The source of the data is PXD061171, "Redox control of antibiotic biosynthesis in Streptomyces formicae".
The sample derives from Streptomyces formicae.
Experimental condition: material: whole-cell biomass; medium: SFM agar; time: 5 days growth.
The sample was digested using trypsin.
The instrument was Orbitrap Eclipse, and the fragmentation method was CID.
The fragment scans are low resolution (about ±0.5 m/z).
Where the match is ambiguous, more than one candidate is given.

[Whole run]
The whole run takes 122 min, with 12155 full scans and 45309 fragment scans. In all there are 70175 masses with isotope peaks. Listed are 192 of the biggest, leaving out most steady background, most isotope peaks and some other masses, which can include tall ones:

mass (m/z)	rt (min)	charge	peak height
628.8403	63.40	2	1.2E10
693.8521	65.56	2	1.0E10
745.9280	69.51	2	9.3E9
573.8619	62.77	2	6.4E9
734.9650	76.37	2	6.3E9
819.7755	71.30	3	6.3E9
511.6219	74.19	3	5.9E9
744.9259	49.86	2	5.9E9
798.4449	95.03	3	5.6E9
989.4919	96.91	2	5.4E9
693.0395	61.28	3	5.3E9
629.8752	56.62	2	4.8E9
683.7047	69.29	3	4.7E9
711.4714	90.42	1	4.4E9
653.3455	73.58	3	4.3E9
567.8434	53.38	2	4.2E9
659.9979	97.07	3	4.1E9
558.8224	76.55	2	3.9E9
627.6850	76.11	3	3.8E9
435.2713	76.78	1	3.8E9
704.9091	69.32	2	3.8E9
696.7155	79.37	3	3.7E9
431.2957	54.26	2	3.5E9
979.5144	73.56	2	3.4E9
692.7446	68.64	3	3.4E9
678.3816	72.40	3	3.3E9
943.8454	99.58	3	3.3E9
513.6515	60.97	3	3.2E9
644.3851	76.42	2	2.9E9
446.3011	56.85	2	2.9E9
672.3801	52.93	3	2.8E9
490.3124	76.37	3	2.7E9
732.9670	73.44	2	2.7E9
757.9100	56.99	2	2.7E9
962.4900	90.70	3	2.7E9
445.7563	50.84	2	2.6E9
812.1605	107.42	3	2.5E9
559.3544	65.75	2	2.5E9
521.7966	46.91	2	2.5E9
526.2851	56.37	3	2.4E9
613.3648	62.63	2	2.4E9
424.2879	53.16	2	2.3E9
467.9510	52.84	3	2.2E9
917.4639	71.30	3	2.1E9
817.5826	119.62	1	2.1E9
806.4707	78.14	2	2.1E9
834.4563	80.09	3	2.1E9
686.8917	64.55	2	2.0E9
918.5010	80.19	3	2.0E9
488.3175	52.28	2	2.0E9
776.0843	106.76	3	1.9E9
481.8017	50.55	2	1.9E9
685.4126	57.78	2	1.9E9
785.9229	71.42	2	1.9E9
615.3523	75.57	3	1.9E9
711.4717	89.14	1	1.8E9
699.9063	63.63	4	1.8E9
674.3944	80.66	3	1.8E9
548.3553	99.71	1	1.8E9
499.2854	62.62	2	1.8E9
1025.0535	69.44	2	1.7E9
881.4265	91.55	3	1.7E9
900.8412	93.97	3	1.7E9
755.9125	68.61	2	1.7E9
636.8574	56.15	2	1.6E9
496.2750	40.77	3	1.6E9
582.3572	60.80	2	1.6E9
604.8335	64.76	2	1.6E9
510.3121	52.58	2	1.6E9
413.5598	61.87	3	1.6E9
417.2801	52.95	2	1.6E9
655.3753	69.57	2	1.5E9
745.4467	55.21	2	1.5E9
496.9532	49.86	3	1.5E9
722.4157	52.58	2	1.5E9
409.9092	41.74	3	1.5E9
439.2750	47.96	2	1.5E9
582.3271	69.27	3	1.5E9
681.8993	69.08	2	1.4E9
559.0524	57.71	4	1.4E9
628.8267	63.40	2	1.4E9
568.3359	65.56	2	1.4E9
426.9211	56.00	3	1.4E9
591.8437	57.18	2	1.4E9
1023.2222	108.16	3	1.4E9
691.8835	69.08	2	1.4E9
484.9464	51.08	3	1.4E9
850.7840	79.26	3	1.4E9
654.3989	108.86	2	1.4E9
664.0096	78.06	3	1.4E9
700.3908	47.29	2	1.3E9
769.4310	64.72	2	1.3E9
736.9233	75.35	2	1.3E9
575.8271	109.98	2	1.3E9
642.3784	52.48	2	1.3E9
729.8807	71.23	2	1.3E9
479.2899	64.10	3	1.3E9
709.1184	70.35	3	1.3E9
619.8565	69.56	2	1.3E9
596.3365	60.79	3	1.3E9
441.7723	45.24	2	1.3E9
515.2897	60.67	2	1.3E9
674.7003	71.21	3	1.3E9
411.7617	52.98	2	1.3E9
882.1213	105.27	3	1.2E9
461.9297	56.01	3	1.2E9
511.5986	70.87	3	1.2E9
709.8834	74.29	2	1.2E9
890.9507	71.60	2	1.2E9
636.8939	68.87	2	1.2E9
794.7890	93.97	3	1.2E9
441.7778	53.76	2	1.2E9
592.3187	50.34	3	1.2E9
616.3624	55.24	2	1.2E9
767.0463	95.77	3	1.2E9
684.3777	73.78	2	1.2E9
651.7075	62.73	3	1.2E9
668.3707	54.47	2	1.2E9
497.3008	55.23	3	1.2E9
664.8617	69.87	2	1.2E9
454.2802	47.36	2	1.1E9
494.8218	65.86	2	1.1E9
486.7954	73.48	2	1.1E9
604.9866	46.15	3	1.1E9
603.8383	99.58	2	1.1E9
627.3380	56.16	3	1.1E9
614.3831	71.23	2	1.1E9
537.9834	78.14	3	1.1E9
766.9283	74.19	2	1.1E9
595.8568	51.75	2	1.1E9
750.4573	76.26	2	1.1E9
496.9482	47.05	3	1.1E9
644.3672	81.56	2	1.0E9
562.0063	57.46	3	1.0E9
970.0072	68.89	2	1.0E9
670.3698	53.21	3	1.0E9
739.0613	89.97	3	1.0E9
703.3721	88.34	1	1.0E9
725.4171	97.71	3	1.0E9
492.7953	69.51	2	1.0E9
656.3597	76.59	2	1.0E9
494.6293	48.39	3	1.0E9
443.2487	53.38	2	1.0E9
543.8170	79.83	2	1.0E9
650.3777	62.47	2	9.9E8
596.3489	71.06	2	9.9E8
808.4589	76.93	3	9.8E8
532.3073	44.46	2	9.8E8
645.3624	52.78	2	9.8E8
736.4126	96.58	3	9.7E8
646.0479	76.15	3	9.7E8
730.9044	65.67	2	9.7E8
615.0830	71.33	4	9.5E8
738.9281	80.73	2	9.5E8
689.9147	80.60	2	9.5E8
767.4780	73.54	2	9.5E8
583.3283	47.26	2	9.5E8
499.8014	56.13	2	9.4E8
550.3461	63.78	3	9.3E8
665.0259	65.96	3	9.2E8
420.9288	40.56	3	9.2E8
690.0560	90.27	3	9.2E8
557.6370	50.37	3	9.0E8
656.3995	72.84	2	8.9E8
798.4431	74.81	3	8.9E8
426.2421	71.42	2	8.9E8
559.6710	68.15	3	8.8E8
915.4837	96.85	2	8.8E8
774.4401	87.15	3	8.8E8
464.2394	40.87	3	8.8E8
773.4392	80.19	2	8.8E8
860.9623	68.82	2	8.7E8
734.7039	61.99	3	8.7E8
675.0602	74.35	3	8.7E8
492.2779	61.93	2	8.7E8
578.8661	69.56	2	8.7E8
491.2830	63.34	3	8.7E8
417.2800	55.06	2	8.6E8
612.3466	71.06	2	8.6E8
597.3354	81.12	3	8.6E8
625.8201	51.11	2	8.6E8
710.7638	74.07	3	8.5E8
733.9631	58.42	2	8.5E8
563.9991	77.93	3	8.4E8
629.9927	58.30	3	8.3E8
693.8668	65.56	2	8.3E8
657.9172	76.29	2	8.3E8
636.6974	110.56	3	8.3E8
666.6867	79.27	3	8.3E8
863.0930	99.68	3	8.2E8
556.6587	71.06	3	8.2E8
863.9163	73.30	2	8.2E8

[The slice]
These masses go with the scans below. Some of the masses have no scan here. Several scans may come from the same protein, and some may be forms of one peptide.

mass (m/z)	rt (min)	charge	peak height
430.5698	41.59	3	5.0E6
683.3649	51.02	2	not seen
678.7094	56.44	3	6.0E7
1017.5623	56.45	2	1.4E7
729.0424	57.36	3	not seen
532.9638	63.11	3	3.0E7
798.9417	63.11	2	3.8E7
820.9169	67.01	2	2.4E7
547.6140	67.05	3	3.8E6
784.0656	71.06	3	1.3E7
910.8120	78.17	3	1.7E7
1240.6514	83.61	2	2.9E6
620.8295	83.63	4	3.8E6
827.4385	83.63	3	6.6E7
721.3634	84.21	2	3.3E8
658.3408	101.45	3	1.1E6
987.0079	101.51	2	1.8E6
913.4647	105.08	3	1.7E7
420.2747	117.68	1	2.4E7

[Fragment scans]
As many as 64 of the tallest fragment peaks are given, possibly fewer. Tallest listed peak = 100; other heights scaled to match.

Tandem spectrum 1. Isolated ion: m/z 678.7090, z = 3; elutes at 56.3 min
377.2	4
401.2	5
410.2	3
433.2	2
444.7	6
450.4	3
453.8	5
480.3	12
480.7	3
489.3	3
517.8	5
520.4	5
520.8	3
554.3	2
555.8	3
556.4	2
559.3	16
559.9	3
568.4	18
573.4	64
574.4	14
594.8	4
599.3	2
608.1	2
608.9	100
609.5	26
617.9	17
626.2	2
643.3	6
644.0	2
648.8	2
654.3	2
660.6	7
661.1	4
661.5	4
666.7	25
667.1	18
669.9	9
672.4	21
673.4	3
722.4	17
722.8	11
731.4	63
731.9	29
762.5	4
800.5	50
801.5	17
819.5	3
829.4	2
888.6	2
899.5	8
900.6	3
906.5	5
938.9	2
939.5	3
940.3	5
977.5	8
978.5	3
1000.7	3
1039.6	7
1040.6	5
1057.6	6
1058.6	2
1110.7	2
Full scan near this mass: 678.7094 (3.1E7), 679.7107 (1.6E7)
Assignment: (tmtpro)-QVETGSAGTVQVPVTTR [secure]
Annotation: 377.2 = y(3); 450.4 = y(8)++; 517.8 = b(8)++; 559.3 = b(9)-H2O++; 568.4 = b(9)++; 573.4 = y(5); 574.4 = y(5) M+1; 617.9 = b(10)++; 672.4 = y(6); 673.4 = y(6) M+1; 722.4 = b(12)-H2O++; 731.4 = b(12)++; 762.5 = b(4); 800.5 = y(7); 819.5 = b(5); 888.6 = b(6)-H2O; 899.5 = y(8); 900.6 = y(8) M+1; 906.5 = b(6); 977.5 = b(7); 978.5 = b(7) M+1; 1000.7 = y(9); 1039.6 = y(10)-H2O; 1057.6 = y(10); 1058.6 = y(10) M+1

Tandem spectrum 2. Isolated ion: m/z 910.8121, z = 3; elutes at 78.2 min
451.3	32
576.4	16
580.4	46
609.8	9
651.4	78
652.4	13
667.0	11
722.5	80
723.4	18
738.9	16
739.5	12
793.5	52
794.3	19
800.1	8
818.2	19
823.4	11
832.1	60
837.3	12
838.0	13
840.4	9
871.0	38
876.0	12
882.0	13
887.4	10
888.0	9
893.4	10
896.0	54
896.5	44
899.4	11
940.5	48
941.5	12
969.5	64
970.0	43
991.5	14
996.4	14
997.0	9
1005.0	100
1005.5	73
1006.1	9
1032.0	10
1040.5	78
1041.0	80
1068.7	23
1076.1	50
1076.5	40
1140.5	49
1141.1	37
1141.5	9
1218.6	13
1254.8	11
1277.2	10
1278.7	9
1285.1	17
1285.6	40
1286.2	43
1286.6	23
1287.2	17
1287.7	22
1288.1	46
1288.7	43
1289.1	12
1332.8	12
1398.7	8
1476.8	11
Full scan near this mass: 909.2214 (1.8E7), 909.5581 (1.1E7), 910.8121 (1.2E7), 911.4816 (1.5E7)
Assignment: (tmtpro)-RDTWQNLNGSWQFAAAEK(tmtpro) [secure]
Annotation: 451.3 = y(1); 576.4 = b(2); 580.4 = y(2); 609.8 = b(7)++; 651.4 = y(3); 652.4 = y(3) M+1; 667.0 = b(8)++; 722.5 = y(4); 723.4 = y(4) M+1; 738.9 = b(10)++; 793.5 = y(5); 832.1 = b(11)++; 896.0 = b(12)++; 940.5 = y(6); 941.5 = y(6) M+1; 969.5 = b(13)++; 991.5 = b(5); 1005.0 = b(14)++; 1041.0 = b(15)++; 1068.7 = y(7); 1076.1 = b(16)++; 1140.5 = b(17)++; 1218.6 = b(7); 1254.8 = y(8); 1332.8 = b(8); 1398.7 = y(10); 1476.8 = b(10)

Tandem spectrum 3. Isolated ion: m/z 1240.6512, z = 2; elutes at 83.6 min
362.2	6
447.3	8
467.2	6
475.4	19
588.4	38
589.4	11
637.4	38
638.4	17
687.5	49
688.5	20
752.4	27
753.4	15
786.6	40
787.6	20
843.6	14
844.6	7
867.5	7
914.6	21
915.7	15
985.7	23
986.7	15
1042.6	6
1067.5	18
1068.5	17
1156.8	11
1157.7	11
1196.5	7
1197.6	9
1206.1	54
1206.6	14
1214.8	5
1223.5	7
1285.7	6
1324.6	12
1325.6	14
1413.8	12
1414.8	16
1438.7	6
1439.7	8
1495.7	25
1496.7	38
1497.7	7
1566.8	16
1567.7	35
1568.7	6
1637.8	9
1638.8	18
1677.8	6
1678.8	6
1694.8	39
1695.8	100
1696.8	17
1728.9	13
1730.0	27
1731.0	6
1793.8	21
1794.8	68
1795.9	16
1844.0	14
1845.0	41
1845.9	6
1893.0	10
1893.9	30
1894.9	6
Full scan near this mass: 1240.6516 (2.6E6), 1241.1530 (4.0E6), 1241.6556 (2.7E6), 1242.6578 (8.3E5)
Assignment: (tmtpro)-GILVVGAAGNGAESLDDAVYER [secure]
Annotation: 362.2 = b(1); 447.3 = a(2); 467.2 = y(3); 475.4 = b(2); 588.4 = b(3); 589.4 = b(3) M+1; 637.4 = y(5); 638.4 = y(5) M+1; 687.5 = b(4); 688.5 = b(4) M+1; 752.4 = y(6); 753.4 = y(6) M+1; 786.6 = b(5); 787.6 = b(5) M+1; 843.6 = b(6); 844.6 = b(6) M+1; 867.5 = y(7); 914.6 = b(7); 915.7 = b(7) M+1; 985.7 = b(8); 986.7 = b(8) M+1; 1042.6 = b(9); 1067.5 = y(9); 1156.8 = b(10); 1196.5 = y(10); 1324.6 = y(12); 1413.8 = b(13); 1438.7 = y(13); 1495.7 = y(14); 1566.8 = y(15); 1637.8 = y(16); 1677.8 = y(17)-NH3; 1678.8 = y(17)-NH3 M+1; 1694.8 = y(17); 1728.9 = b(16); 1793.8 = y(18); 1844.0 = b(17); 1893.0 = y(19)

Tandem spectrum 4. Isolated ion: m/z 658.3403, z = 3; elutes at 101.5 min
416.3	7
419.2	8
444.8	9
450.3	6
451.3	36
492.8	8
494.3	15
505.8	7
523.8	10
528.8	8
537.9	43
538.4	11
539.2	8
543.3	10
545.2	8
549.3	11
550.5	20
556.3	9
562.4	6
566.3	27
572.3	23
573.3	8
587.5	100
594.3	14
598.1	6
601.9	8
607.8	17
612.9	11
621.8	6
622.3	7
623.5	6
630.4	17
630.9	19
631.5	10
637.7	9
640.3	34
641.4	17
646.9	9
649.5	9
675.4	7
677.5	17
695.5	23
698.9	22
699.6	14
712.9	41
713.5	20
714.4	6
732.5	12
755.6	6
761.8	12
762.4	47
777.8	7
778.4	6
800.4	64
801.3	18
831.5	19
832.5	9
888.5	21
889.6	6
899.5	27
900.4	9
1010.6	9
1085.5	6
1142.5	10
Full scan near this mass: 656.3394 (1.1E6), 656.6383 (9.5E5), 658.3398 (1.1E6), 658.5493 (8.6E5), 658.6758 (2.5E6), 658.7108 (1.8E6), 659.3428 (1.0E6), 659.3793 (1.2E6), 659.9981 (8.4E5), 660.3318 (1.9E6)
Assignment: (tmtpro)-AEGLGVGWVSFFDER [secure]
Annotation: 419.2 = y(3); 444.8 = b(7)++; 450.3 = y(7)++; 537.9 = b(8)++; 543.3 = y(8)++; 549.3 = y(4)-NH3; 562.4 = b(3); 566.3 = y(4); 587.5 = b(9)++; 630.9 = b(10)++; 675.4 = b(4); 713.5 = y(5); 714.4 = y(5) M+1; 732.5 = b(5); 800.4 = y(6); 801.3 = y(6) M+1; 831.5 = b(6); 832.5 = b(6) M+1; 888.5 = b(7); 889.6 = b(7) M+1; 899.5 = y(7); 900.4 = y(7) M+1; 1085.5 = y(8); 1142.5 = y(9)

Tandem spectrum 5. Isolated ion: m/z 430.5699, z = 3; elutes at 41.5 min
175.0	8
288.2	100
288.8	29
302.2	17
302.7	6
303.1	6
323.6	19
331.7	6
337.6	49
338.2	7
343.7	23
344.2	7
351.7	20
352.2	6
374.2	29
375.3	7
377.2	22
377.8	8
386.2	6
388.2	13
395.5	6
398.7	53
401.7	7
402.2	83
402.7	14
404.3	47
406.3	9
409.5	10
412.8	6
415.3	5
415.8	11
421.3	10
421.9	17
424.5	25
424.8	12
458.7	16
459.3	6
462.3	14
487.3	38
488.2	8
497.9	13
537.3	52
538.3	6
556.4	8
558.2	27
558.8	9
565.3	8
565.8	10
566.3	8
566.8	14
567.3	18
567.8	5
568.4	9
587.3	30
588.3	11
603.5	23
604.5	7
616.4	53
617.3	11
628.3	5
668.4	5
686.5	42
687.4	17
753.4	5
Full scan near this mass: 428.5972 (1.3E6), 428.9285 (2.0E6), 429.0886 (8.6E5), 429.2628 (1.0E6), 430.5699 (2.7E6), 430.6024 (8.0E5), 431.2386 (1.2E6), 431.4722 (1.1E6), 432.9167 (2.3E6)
Assignment: (tmtpro)-TMHELAQR [secure]
Annotation: 175.0 = y(1); 337.6 = b(3)++; 374.2 = y(3); 375.3 = y(3) M+1; 377.2 = y(6)++; 402.2 = b(4)++; 406.3 = b(1); 424.8 = prec-H2O+++; 458.7 = b(5)++; 487.3 = y(4); 488.2 = y(4) M+1; 537.3 = b(2); 538.3 = b(2) M+1; 558.2 = b(7)++; 616.4 = y(5); 617.3 = y(5) M+1; 753.4 = y(6)

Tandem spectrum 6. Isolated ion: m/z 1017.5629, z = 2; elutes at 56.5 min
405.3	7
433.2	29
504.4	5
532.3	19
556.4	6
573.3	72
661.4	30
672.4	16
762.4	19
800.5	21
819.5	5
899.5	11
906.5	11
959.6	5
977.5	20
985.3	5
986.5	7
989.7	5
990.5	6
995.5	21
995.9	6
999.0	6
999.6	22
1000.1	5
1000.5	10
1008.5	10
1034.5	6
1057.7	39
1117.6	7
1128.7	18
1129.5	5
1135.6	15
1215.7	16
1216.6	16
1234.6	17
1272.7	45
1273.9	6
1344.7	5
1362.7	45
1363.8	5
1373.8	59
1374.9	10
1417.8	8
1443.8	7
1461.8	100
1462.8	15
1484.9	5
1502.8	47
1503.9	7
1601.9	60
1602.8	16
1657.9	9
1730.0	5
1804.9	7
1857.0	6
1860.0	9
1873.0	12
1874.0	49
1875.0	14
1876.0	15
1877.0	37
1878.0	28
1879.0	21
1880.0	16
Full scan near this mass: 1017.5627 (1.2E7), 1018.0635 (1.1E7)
The same neutral mass as scan 1, at another charge and at about the same time. Recurring here: that scan's b(6), b(7), y(5), y(6), y(7), y(8), y(9) and y(10).
Assignment: (tmtpro)-QVETGSAGTVQVPVTTR [secure]
Annotation: 405.3 = a(1); 433.2 = b(1); 504.4 = a(2); 532.3 = b(2); 556.4 = y(5)-NH3; 573.3 = y(5); 661.4 = b(3); 672.4 = y(6); 762.4 = b(4); 800.5 = y(7); 819.5 = b(5); 899.5 = y(8); 906.5 = b(6); 959.6 = b(7)-H2O; 977.5 = b(7); 1000.5 = y(9); 1008.5 = prec-H2O++; 1034.5 = b(8); 1057.7 = y(10); 1117.6 = b(9)-H2O; 1128.7 = y(11); 1129.5 = y(11) M+1; 1135.6 = b(9); 1215.7 = y(12); 1216.6 = b(10)-H2O; 1234.6 = b(10); 1272.7 = y(13); 1344.7 = b(11)-H2O; 1362.7 = b(11); 1363.8 = b(11) M+1; 1373.8 = y(14); 1374.9 = y(14) M+1; 1443.8 = b(12)-H2O; 1461.8 = b(12); 1462.8 = b(12) M+1; 1502.8 = y(15); 1503.9 = y(15) M+1; 1601.9 = y(16); 1602.8 = y(16) M+1; 1657.9 = b(14); 1860.0 = b(16)

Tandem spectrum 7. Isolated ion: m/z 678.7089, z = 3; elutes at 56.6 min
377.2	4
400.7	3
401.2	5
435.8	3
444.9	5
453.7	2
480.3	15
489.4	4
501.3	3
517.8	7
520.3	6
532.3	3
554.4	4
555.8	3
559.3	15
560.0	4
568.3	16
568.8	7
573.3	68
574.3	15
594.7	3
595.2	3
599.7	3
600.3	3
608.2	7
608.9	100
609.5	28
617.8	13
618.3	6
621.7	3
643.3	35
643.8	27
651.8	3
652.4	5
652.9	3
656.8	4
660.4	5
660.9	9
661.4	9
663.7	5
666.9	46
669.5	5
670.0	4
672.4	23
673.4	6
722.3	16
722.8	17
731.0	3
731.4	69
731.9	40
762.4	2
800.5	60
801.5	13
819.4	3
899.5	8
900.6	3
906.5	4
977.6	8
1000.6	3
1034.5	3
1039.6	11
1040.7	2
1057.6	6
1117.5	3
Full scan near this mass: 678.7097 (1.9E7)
The same precursor as scan 1 and at about the same time. The peaks in common include that scan's b(12)++, y(3), y(5), y(6), y(7), y(8), y(9) and y(10).
Assignment: (tmtpro)-QVETGSAGTVQVPVTTR [secure]
Annotation: 377.2 = y(3); 517.8 = b(8)++; 532.3 = b(2); 559.3 = b(9)-H2O++; 568.3 = b(9)++; 573.3 = y(5); 574.3 = y(5) M+1; 617.8 = b(10)++; 643.3 = b(3)-H2O; 661.4 = b(3); 672.4 = y(6); 673.4 = y(6) M+1; 722.3 = b(12)-H2O++; 731.4 = b(12)++; 762.4 = b(4); 800.5 = y(7); 819.4 = b(5); 899.5 = y(8); 900.6 = y(8) M+1; 906.5 = b(6); 977.6 = b(7); 1000.6 = y(9); 1034.5 = b(8); 1039.6 = y(10)-H2O; 1040.7 = y(10)-H2O M+1; 1057.6 = y(10)

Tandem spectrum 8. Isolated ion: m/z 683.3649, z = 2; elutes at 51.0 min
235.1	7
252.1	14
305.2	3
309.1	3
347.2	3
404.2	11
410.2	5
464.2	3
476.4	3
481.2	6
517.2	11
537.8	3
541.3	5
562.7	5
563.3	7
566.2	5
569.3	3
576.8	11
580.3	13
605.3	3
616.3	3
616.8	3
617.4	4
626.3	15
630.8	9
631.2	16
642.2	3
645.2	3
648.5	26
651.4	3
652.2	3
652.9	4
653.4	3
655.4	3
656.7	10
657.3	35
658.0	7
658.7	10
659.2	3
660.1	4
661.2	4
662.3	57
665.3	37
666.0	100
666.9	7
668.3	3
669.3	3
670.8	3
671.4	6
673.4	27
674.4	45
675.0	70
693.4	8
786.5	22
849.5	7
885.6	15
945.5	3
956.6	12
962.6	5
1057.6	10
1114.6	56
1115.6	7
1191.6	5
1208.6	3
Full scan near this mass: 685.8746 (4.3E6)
Assignment: NHGTAVIGVIGGDR [secure]
Annotation: 235.1 = b(2)-NH3; 252.1 = b(2); 309.1 = b(3); 347.2 = y(3); 404.2 = y(4); 410.2 = b(4); 464.2 = b(5)-NH3; 481.2 = b(5); 517.2 = y(5); 563.3 = b(6)-NH3; 580.3 = b(6); 616.3 = y(6); 626.3 = y(13)++; 655.4 = y(7)-H2O; 665.3 = a(7); 673.4 = y(7); 674.4 = prec-H2O++; 693.4 = b(7); 786.5 = y(8); 849.5 = b(9); 885.6 = y(9); 945.5 = b(10)-NH3; 956.6 = y(10); 962.6 = b(10); 1057.6 = y(11); 1114.6 = y(12); 1115.6 = y(12) M+1; 1191.6 = b(13)

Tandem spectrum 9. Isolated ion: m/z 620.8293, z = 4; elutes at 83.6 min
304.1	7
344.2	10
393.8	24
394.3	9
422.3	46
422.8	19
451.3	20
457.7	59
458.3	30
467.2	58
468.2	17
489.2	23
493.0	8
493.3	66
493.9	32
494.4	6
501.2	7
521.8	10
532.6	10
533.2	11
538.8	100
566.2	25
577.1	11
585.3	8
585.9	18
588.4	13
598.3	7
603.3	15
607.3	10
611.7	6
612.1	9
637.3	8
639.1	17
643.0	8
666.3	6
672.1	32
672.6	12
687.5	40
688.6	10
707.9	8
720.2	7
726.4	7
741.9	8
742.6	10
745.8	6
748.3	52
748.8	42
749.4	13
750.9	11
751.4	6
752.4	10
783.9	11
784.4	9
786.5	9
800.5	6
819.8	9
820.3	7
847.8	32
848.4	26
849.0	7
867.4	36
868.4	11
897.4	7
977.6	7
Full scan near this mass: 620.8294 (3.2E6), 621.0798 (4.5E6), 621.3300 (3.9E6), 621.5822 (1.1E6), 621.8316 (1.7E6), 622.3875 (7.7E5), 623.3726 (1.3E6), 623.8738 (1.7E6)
The same neutral mass as scan 3, in a different charge state and at about the same time. Shared peaks include that scan's b(3), b(4), b(5), y(3), y(5), y(6) and y(7).
Assignment: (tmtpro)-GILVVGAAGNGAESLDDAVYER [secure]
Annotation: 304.1 = y(2); 467.2 = y(3); 468.2 = y(3) M+1; 566.2 = y(4); 588.4 = b(3); 598.3 = b(11)-H2O++; 607.3 = b(11)++; 637.3 = y(5); 643.0 = b(12)++; 687.5 = b(4); 688.6 = b(4) M+1; 741.9 = b(14)-H2O++; 748.3 = y(14)++; 750.9 = b(14)++; 752.4 = y(6); 783.9 = y(15)++; 786.5 = b(5); 847.8 = y(17)++; 867.4 = y(7); 868.4 = y(7) M+1; 897.4 = y(18)++

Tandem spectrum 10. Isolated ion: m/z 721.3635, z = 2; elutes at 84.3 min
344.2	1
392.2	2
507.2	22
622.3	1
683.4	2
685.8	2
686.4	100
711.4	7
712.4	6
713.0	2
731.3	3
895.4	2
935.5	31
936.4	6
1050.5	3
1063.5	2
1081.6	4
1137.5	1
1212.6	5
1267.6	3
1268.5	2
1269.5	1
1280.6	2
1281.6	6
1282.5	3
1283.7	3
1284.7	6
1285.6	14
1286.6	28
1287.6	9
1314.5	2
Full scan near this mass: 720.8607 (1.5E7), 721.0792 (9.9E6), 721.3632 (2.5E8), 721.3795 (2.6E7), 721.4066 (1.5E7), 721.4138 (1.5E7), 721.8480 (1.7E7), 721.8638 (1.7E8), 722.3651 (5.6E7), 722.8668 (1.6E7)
Assignment: (tmtpro)-SDGFPSWWR [secure]
Annotation: 344.2 = y(2)-NH3; 392.2 = b(1); 507.2 = b(2); 683.4 = a(4); 711.4 = b(4); 731.3 = y(5); 895.4 = b(6); 935.5 = y(7); 936.4 = y(7) M+1; 1050.5 = y(8); 1063.5 = b(7)-H2O; 1081.6 = b(7); 1267.6 = b(8); 1268.5 = b(8) M+1

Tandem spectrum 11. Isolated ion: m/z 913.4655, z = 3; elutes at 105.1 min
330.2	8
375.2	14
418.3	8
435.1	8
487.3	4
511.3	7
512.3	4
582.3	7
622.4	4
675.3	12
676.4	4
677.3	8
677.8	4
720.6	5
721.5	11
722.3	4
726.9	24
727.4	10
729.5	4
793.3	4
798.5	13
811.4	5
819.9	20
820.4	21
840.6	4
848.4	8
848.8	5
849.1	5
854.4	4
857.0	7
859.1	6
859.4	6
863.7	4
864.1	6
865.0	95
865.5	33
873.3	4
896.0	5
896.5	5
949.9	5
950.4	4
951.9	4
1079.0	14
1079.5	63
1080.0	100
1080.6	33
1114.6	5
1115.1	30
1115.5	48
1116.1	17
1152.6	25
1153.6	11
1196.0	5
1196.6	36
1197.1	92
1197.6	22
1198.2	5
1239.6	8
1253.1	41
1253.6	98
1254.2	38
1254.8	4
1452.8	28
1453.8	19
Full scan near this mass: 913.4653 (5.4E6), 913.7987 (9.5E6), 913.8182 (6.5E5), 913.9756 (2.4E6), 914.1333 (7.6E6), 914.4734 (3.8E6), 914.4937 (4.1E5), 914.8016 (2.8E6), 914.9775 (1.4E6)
Assignment: no reliable match

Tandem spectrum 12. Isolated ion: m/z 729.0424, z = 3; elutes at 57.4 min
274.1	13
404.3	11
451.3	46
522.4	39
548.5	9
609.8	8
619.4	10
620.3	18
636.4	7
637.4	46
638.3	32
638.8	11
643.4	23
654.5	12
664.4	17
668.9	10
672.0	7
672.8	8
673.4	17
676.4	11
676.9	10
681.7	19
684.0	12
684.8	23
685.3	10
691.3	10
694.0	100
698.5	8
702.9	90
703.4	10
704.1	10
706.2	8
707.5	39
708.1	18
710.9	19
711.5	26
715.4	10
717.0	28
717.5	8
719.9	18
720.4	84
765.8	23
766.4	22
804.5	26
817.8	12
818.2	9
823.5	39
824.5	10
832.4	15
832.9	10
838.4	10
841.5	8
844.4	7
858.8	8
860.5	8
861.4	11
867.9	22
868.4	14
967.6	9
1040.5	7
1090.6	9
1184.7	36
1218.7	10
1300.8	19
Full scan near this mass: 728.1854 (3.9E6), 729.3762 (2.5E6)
Assignment: (tmtpro)-VTGGGGAGGGDQGSWDAK(tmtpro) [secure]
Annotation: 404.3 = b(1); 451.3 = y(1); 522.4 = y(2); 548.5 = y(7)++; 609.8 = b(12)++; 619.4 = b(4); 637.4 = y(3); 638.8 = b(13)++; 672.8 = b(14)-H2O++; 676.4 = b(5); 681.7 = b(14)++; 691.3 = y(11)++; 715.4 = b(6)-H2O; 765.8 = b(15)-H2O++; 804.5 = b(7); 823.5 = y(4); 824.5 = y(4) M+1; 844.4 = b(8)-NH3; 861.4 = b(8); 867.9 = b(17)++; 967.6 = y(6); 1090.6 = b(11); 1218.7 = b(12)

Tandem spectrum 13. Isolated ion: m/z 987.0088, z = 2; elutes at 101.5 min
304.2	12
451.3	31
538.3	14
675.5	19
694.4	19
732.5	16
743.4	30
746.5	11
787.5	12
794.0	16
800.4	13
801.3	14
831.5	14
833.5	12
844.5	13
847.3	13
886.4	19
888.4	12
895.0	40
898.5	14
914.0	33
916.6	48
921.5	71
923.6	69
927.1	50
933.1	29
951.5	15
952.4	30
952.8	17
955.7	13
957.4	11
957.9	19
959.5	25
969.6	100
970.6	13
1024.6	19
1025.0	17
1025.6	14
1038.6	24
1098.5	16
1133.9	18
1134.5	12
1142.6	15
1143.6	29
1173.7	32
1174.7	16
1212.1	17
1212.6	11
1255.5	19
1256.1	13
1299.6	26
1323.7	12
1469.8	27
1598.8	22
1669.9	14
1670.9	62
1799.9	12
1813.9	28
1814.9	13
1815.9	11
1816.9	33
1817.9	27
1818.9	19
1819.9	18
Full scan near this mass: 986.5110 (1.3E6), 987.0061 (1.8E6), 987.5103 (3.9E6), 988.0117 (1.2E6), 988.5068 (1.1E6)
The same neutral mass as scan 4, at another charge and at about the same time. Shared peaks include that scan's b(4), b(5), b(6), b(7), y(6) and y(9).
Assignment: (tmtpro)-AEGLGVGWVSFFDER [probable]
Annotation: 304.2 = y(2); 675.5 = b(4); 732.5 = b(5); 800.4 = y(6); 831.5 = b(6); 888.4 = b(7); 1142.6 = y(9); 1173.7 = b(9); 1174.7 = b(9) M+1; 1669.9 = b(13)

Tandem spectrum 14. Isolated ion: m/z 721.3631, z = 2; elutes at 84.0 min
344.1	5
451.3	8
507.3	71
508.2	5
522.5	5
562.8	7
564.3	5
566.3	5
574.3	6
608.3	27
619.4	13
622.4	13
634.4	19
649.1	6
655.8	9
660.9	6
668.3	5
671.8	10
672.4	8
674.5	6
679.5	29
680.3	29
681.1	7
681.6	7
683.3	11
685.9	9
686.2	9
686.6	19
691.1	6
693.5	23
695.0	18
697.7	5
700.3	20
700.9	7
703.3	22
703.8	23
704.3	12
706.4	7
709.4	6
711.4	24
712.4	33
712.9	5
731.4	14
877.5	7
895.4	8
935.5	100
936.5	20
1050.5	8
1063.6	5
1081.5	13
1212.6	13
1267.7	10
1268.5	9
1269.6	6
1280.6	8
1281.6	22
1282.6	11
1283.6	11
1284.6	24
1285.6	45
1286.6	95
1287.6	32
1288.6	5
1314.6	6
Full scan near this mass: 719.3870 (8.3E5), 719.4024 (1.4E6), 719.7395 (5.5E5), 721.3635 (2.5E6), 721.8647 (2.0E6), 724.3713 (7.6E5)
Same precursor as scan 10 and at about the same time. The peaks in common include that scan's b(2), b(4), b(6), b(7), b(8), y(5), y(7) and y(8).
Assignment: (tmtpro)-SDGFPSWWR [secure]
Annotation: 344.1 = y(2)-NH3; 507.3 = b(2); 508.2 = b(2) M+1; 564.3 = b(3); 634.4 = y(4); 693.5 = b(4)-H2O; 711.4 = b(4); 712.4 = prec-H2O++; 731.4 = y(5); 877.5 = b(6)-H2O; 895.4 = b(6); 935.5 = y(7); 936.5 = y(7) M+1; 1050.5 = y(8); 1063.6 = b(7)-H2O; 1081.5 = b(7); 1267.7 = b(8); 1268.5 = b(8) M+1

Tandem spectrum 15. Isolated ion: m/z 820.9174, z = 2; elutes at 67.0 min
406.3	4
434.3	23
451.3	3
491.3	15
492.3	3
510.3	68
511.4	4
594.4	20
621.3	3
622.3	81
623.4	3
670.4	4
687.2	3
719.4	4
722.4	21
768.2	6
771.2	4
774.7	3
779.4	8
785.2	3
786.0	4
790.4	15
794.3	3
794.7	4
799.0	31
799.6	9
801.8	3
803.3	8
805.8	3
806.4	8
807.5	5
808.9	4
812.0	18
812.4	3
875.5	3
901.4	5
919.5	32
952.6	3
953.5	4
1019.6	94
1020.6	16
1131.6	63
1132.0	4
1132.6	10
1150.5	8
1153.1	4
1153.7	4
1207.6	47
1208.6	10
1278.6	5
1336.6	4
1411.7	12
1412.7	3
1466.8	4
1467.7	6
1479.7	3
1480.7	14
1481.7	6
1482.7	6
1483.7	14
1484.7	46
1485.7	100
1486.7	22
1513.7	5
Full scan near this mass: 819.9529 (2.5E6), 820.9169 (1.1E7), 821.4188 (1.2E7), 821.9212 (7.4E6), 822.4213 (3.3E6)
Assignment: (tmtpro)-EGMPVTPDFTSR [secure]
Annotation: 406.3 = a(1); 434.3 = b(1); 491.3 = b(2); 510.3 = y(4); 511.4 = y(4) M+1; 594.4 = a(3); 622.3 = b(3); 623.4 = b(3) M+1; 719.4 = b(4); 722.4 = y(6); 790.4 = a(5); 806.4 = y(7)-NH3; 812.0 = prec-H2O++; 901.4 = b(6)-H2O; 919.5 = b(6); 1019.6 = y(9); 1020.6 = y(9) M+1; 1131.6 = b(8); 1150.5 = y(10); 1207.6 = y(11); 1208.6 = y(11) M+1; 1278.6 = b(9); 1466.8 = b(11)

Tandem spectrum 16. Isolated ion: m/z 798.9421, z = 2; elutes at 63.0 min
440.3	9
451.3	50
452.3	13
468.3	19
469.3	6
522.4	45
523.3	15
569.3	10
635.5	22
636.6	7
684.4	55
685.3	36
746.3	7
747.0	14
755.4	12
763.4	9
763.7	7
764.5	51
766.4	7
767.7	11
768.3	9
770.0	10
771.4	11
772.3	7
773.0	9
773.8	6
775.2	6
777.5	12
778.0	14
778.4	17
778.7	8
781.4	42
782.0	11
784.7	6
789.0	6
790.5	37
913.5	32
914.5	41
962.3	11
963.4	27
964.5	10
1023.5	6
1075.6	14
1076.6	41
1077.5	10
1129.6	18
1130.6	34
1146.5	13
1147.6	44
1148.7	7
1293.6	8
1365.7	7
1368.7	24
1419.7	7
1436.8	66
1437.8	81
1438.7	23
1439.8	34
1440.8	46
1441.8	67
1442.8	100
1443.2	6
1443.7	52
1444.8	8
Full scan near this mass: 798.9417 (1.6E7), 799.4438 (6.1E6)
Assignment: (tmtpro)-YTDDYIAK(tmtpro) [secure]
Annotation: 440.3 = a(1); 451.3 = y(1); 452.3 = y(1) M+1; 468.3 = b(1); 469.3 = b(1) M+1; 522.4 = y(2); 523.3 = y(2) M+1; 569.3 = b(2); 635.5 = y(3); 636.6 = y(3) M+1; 684.4 = b(3); 771.4 = a(4); 781.4 = b(4)-H2O; 913.5 = y(5); 962.3 = b(5); 1075.6 = b(6); 1129.6 = y(7); 1146.5 = b(7)

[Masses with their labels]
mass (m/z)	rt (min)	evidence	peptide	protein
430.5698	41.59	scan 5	(tmtpro)-TMHELAQR	cobT
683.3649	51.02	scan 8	NHGTAVIGVIGGDR	Putative serine protease (A0A291Q463)
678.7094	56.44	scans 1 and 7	(tmtpro)-QVETGSAGTVQVPVTTR	VanW family protein (A0A291QEW3)
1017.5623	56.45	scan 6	(tmtpro)-QVETGSAGTVQVPVTTR	VanW family protein (A0A291QEW3)
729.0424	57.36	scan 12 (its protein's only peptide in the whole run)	(tmtpro)-VTGGGGAGGGDQGSWDAK(tmtpro)	Endoglycoceramidase II (A0A291QEV8) (rests on one peptide)
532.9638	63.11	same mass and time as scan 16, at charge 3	(tmtpro)-YTDDYIAK(tmtpro)	Beta-galactosidase (A0A291QLF4)
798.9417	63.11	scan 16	(tmtpro)-YTDDYIAK(tmtpro)	Beta-galactosidase (A0A291QLF4)
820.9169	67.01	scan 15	(tmtpro)-EGMPVTPDFTSR	Putative serine protease (A0A291Q463)
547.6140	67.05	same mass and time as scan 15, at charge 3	(tmtpro)-EGMPVTPDFTSR	Putative serine protease (A0A291Q463)
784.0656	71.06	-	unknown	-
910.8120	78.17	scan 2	(tmtpro)-RDTWQNLNGSWQFAAAEK(tmtpro)	Beta-galactosidase (A0A291QLF4)
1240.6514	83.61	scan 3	(tmtpro)-GILVVGAAGNGAESLDDAVYER	Putative serine protease (A0A291Q463)
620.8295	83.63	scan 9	(tmtpro)-GILVVGAAGNGAESLDDAVYER	Putative serine protease (A0A291Q463)
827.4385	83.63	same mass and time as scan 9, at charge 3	(tmtpro)-GILVVGAAGNGAESLDDAVYER	Putative serine protease (A0A291Q463)
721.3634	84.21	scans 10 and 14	(tmtpro)-SDGFPSWWR	Putative serine protease (A0A291Q463)
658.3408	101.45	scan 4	(tmtpro)-AEGLGVGWVSFFDER	cobT
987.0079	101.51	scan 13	(tmtpro)-AEGLGVGWVSFFDER	cobT
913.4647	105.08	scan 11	unknown	-
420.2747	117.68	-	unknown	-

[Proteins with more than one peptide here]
- Scans 2 and 16: 2 peptides of Beta-galactosidase (KY5_7374, A0A291QLF4). These scans cover residues 330-347 and 801-808 of its 875 residues.
- Scans 3, 8, 9, 10, 14 and 15: 4 peptides of Putative serine protease (KY5_1493, A0A291Q463). These scans cover residues 156-167, 230-243, 326-347 and 349-357 of its 585 residues.
- Scans 4, 5 and 13: 2 peptides of Nicotinate-nucleotide--dimethylbenzimidazole phosphoribosyltransferase (cobT, A0A291Q4C2). These scans cover residues 855-862 and 934-948 of its 1361 residues.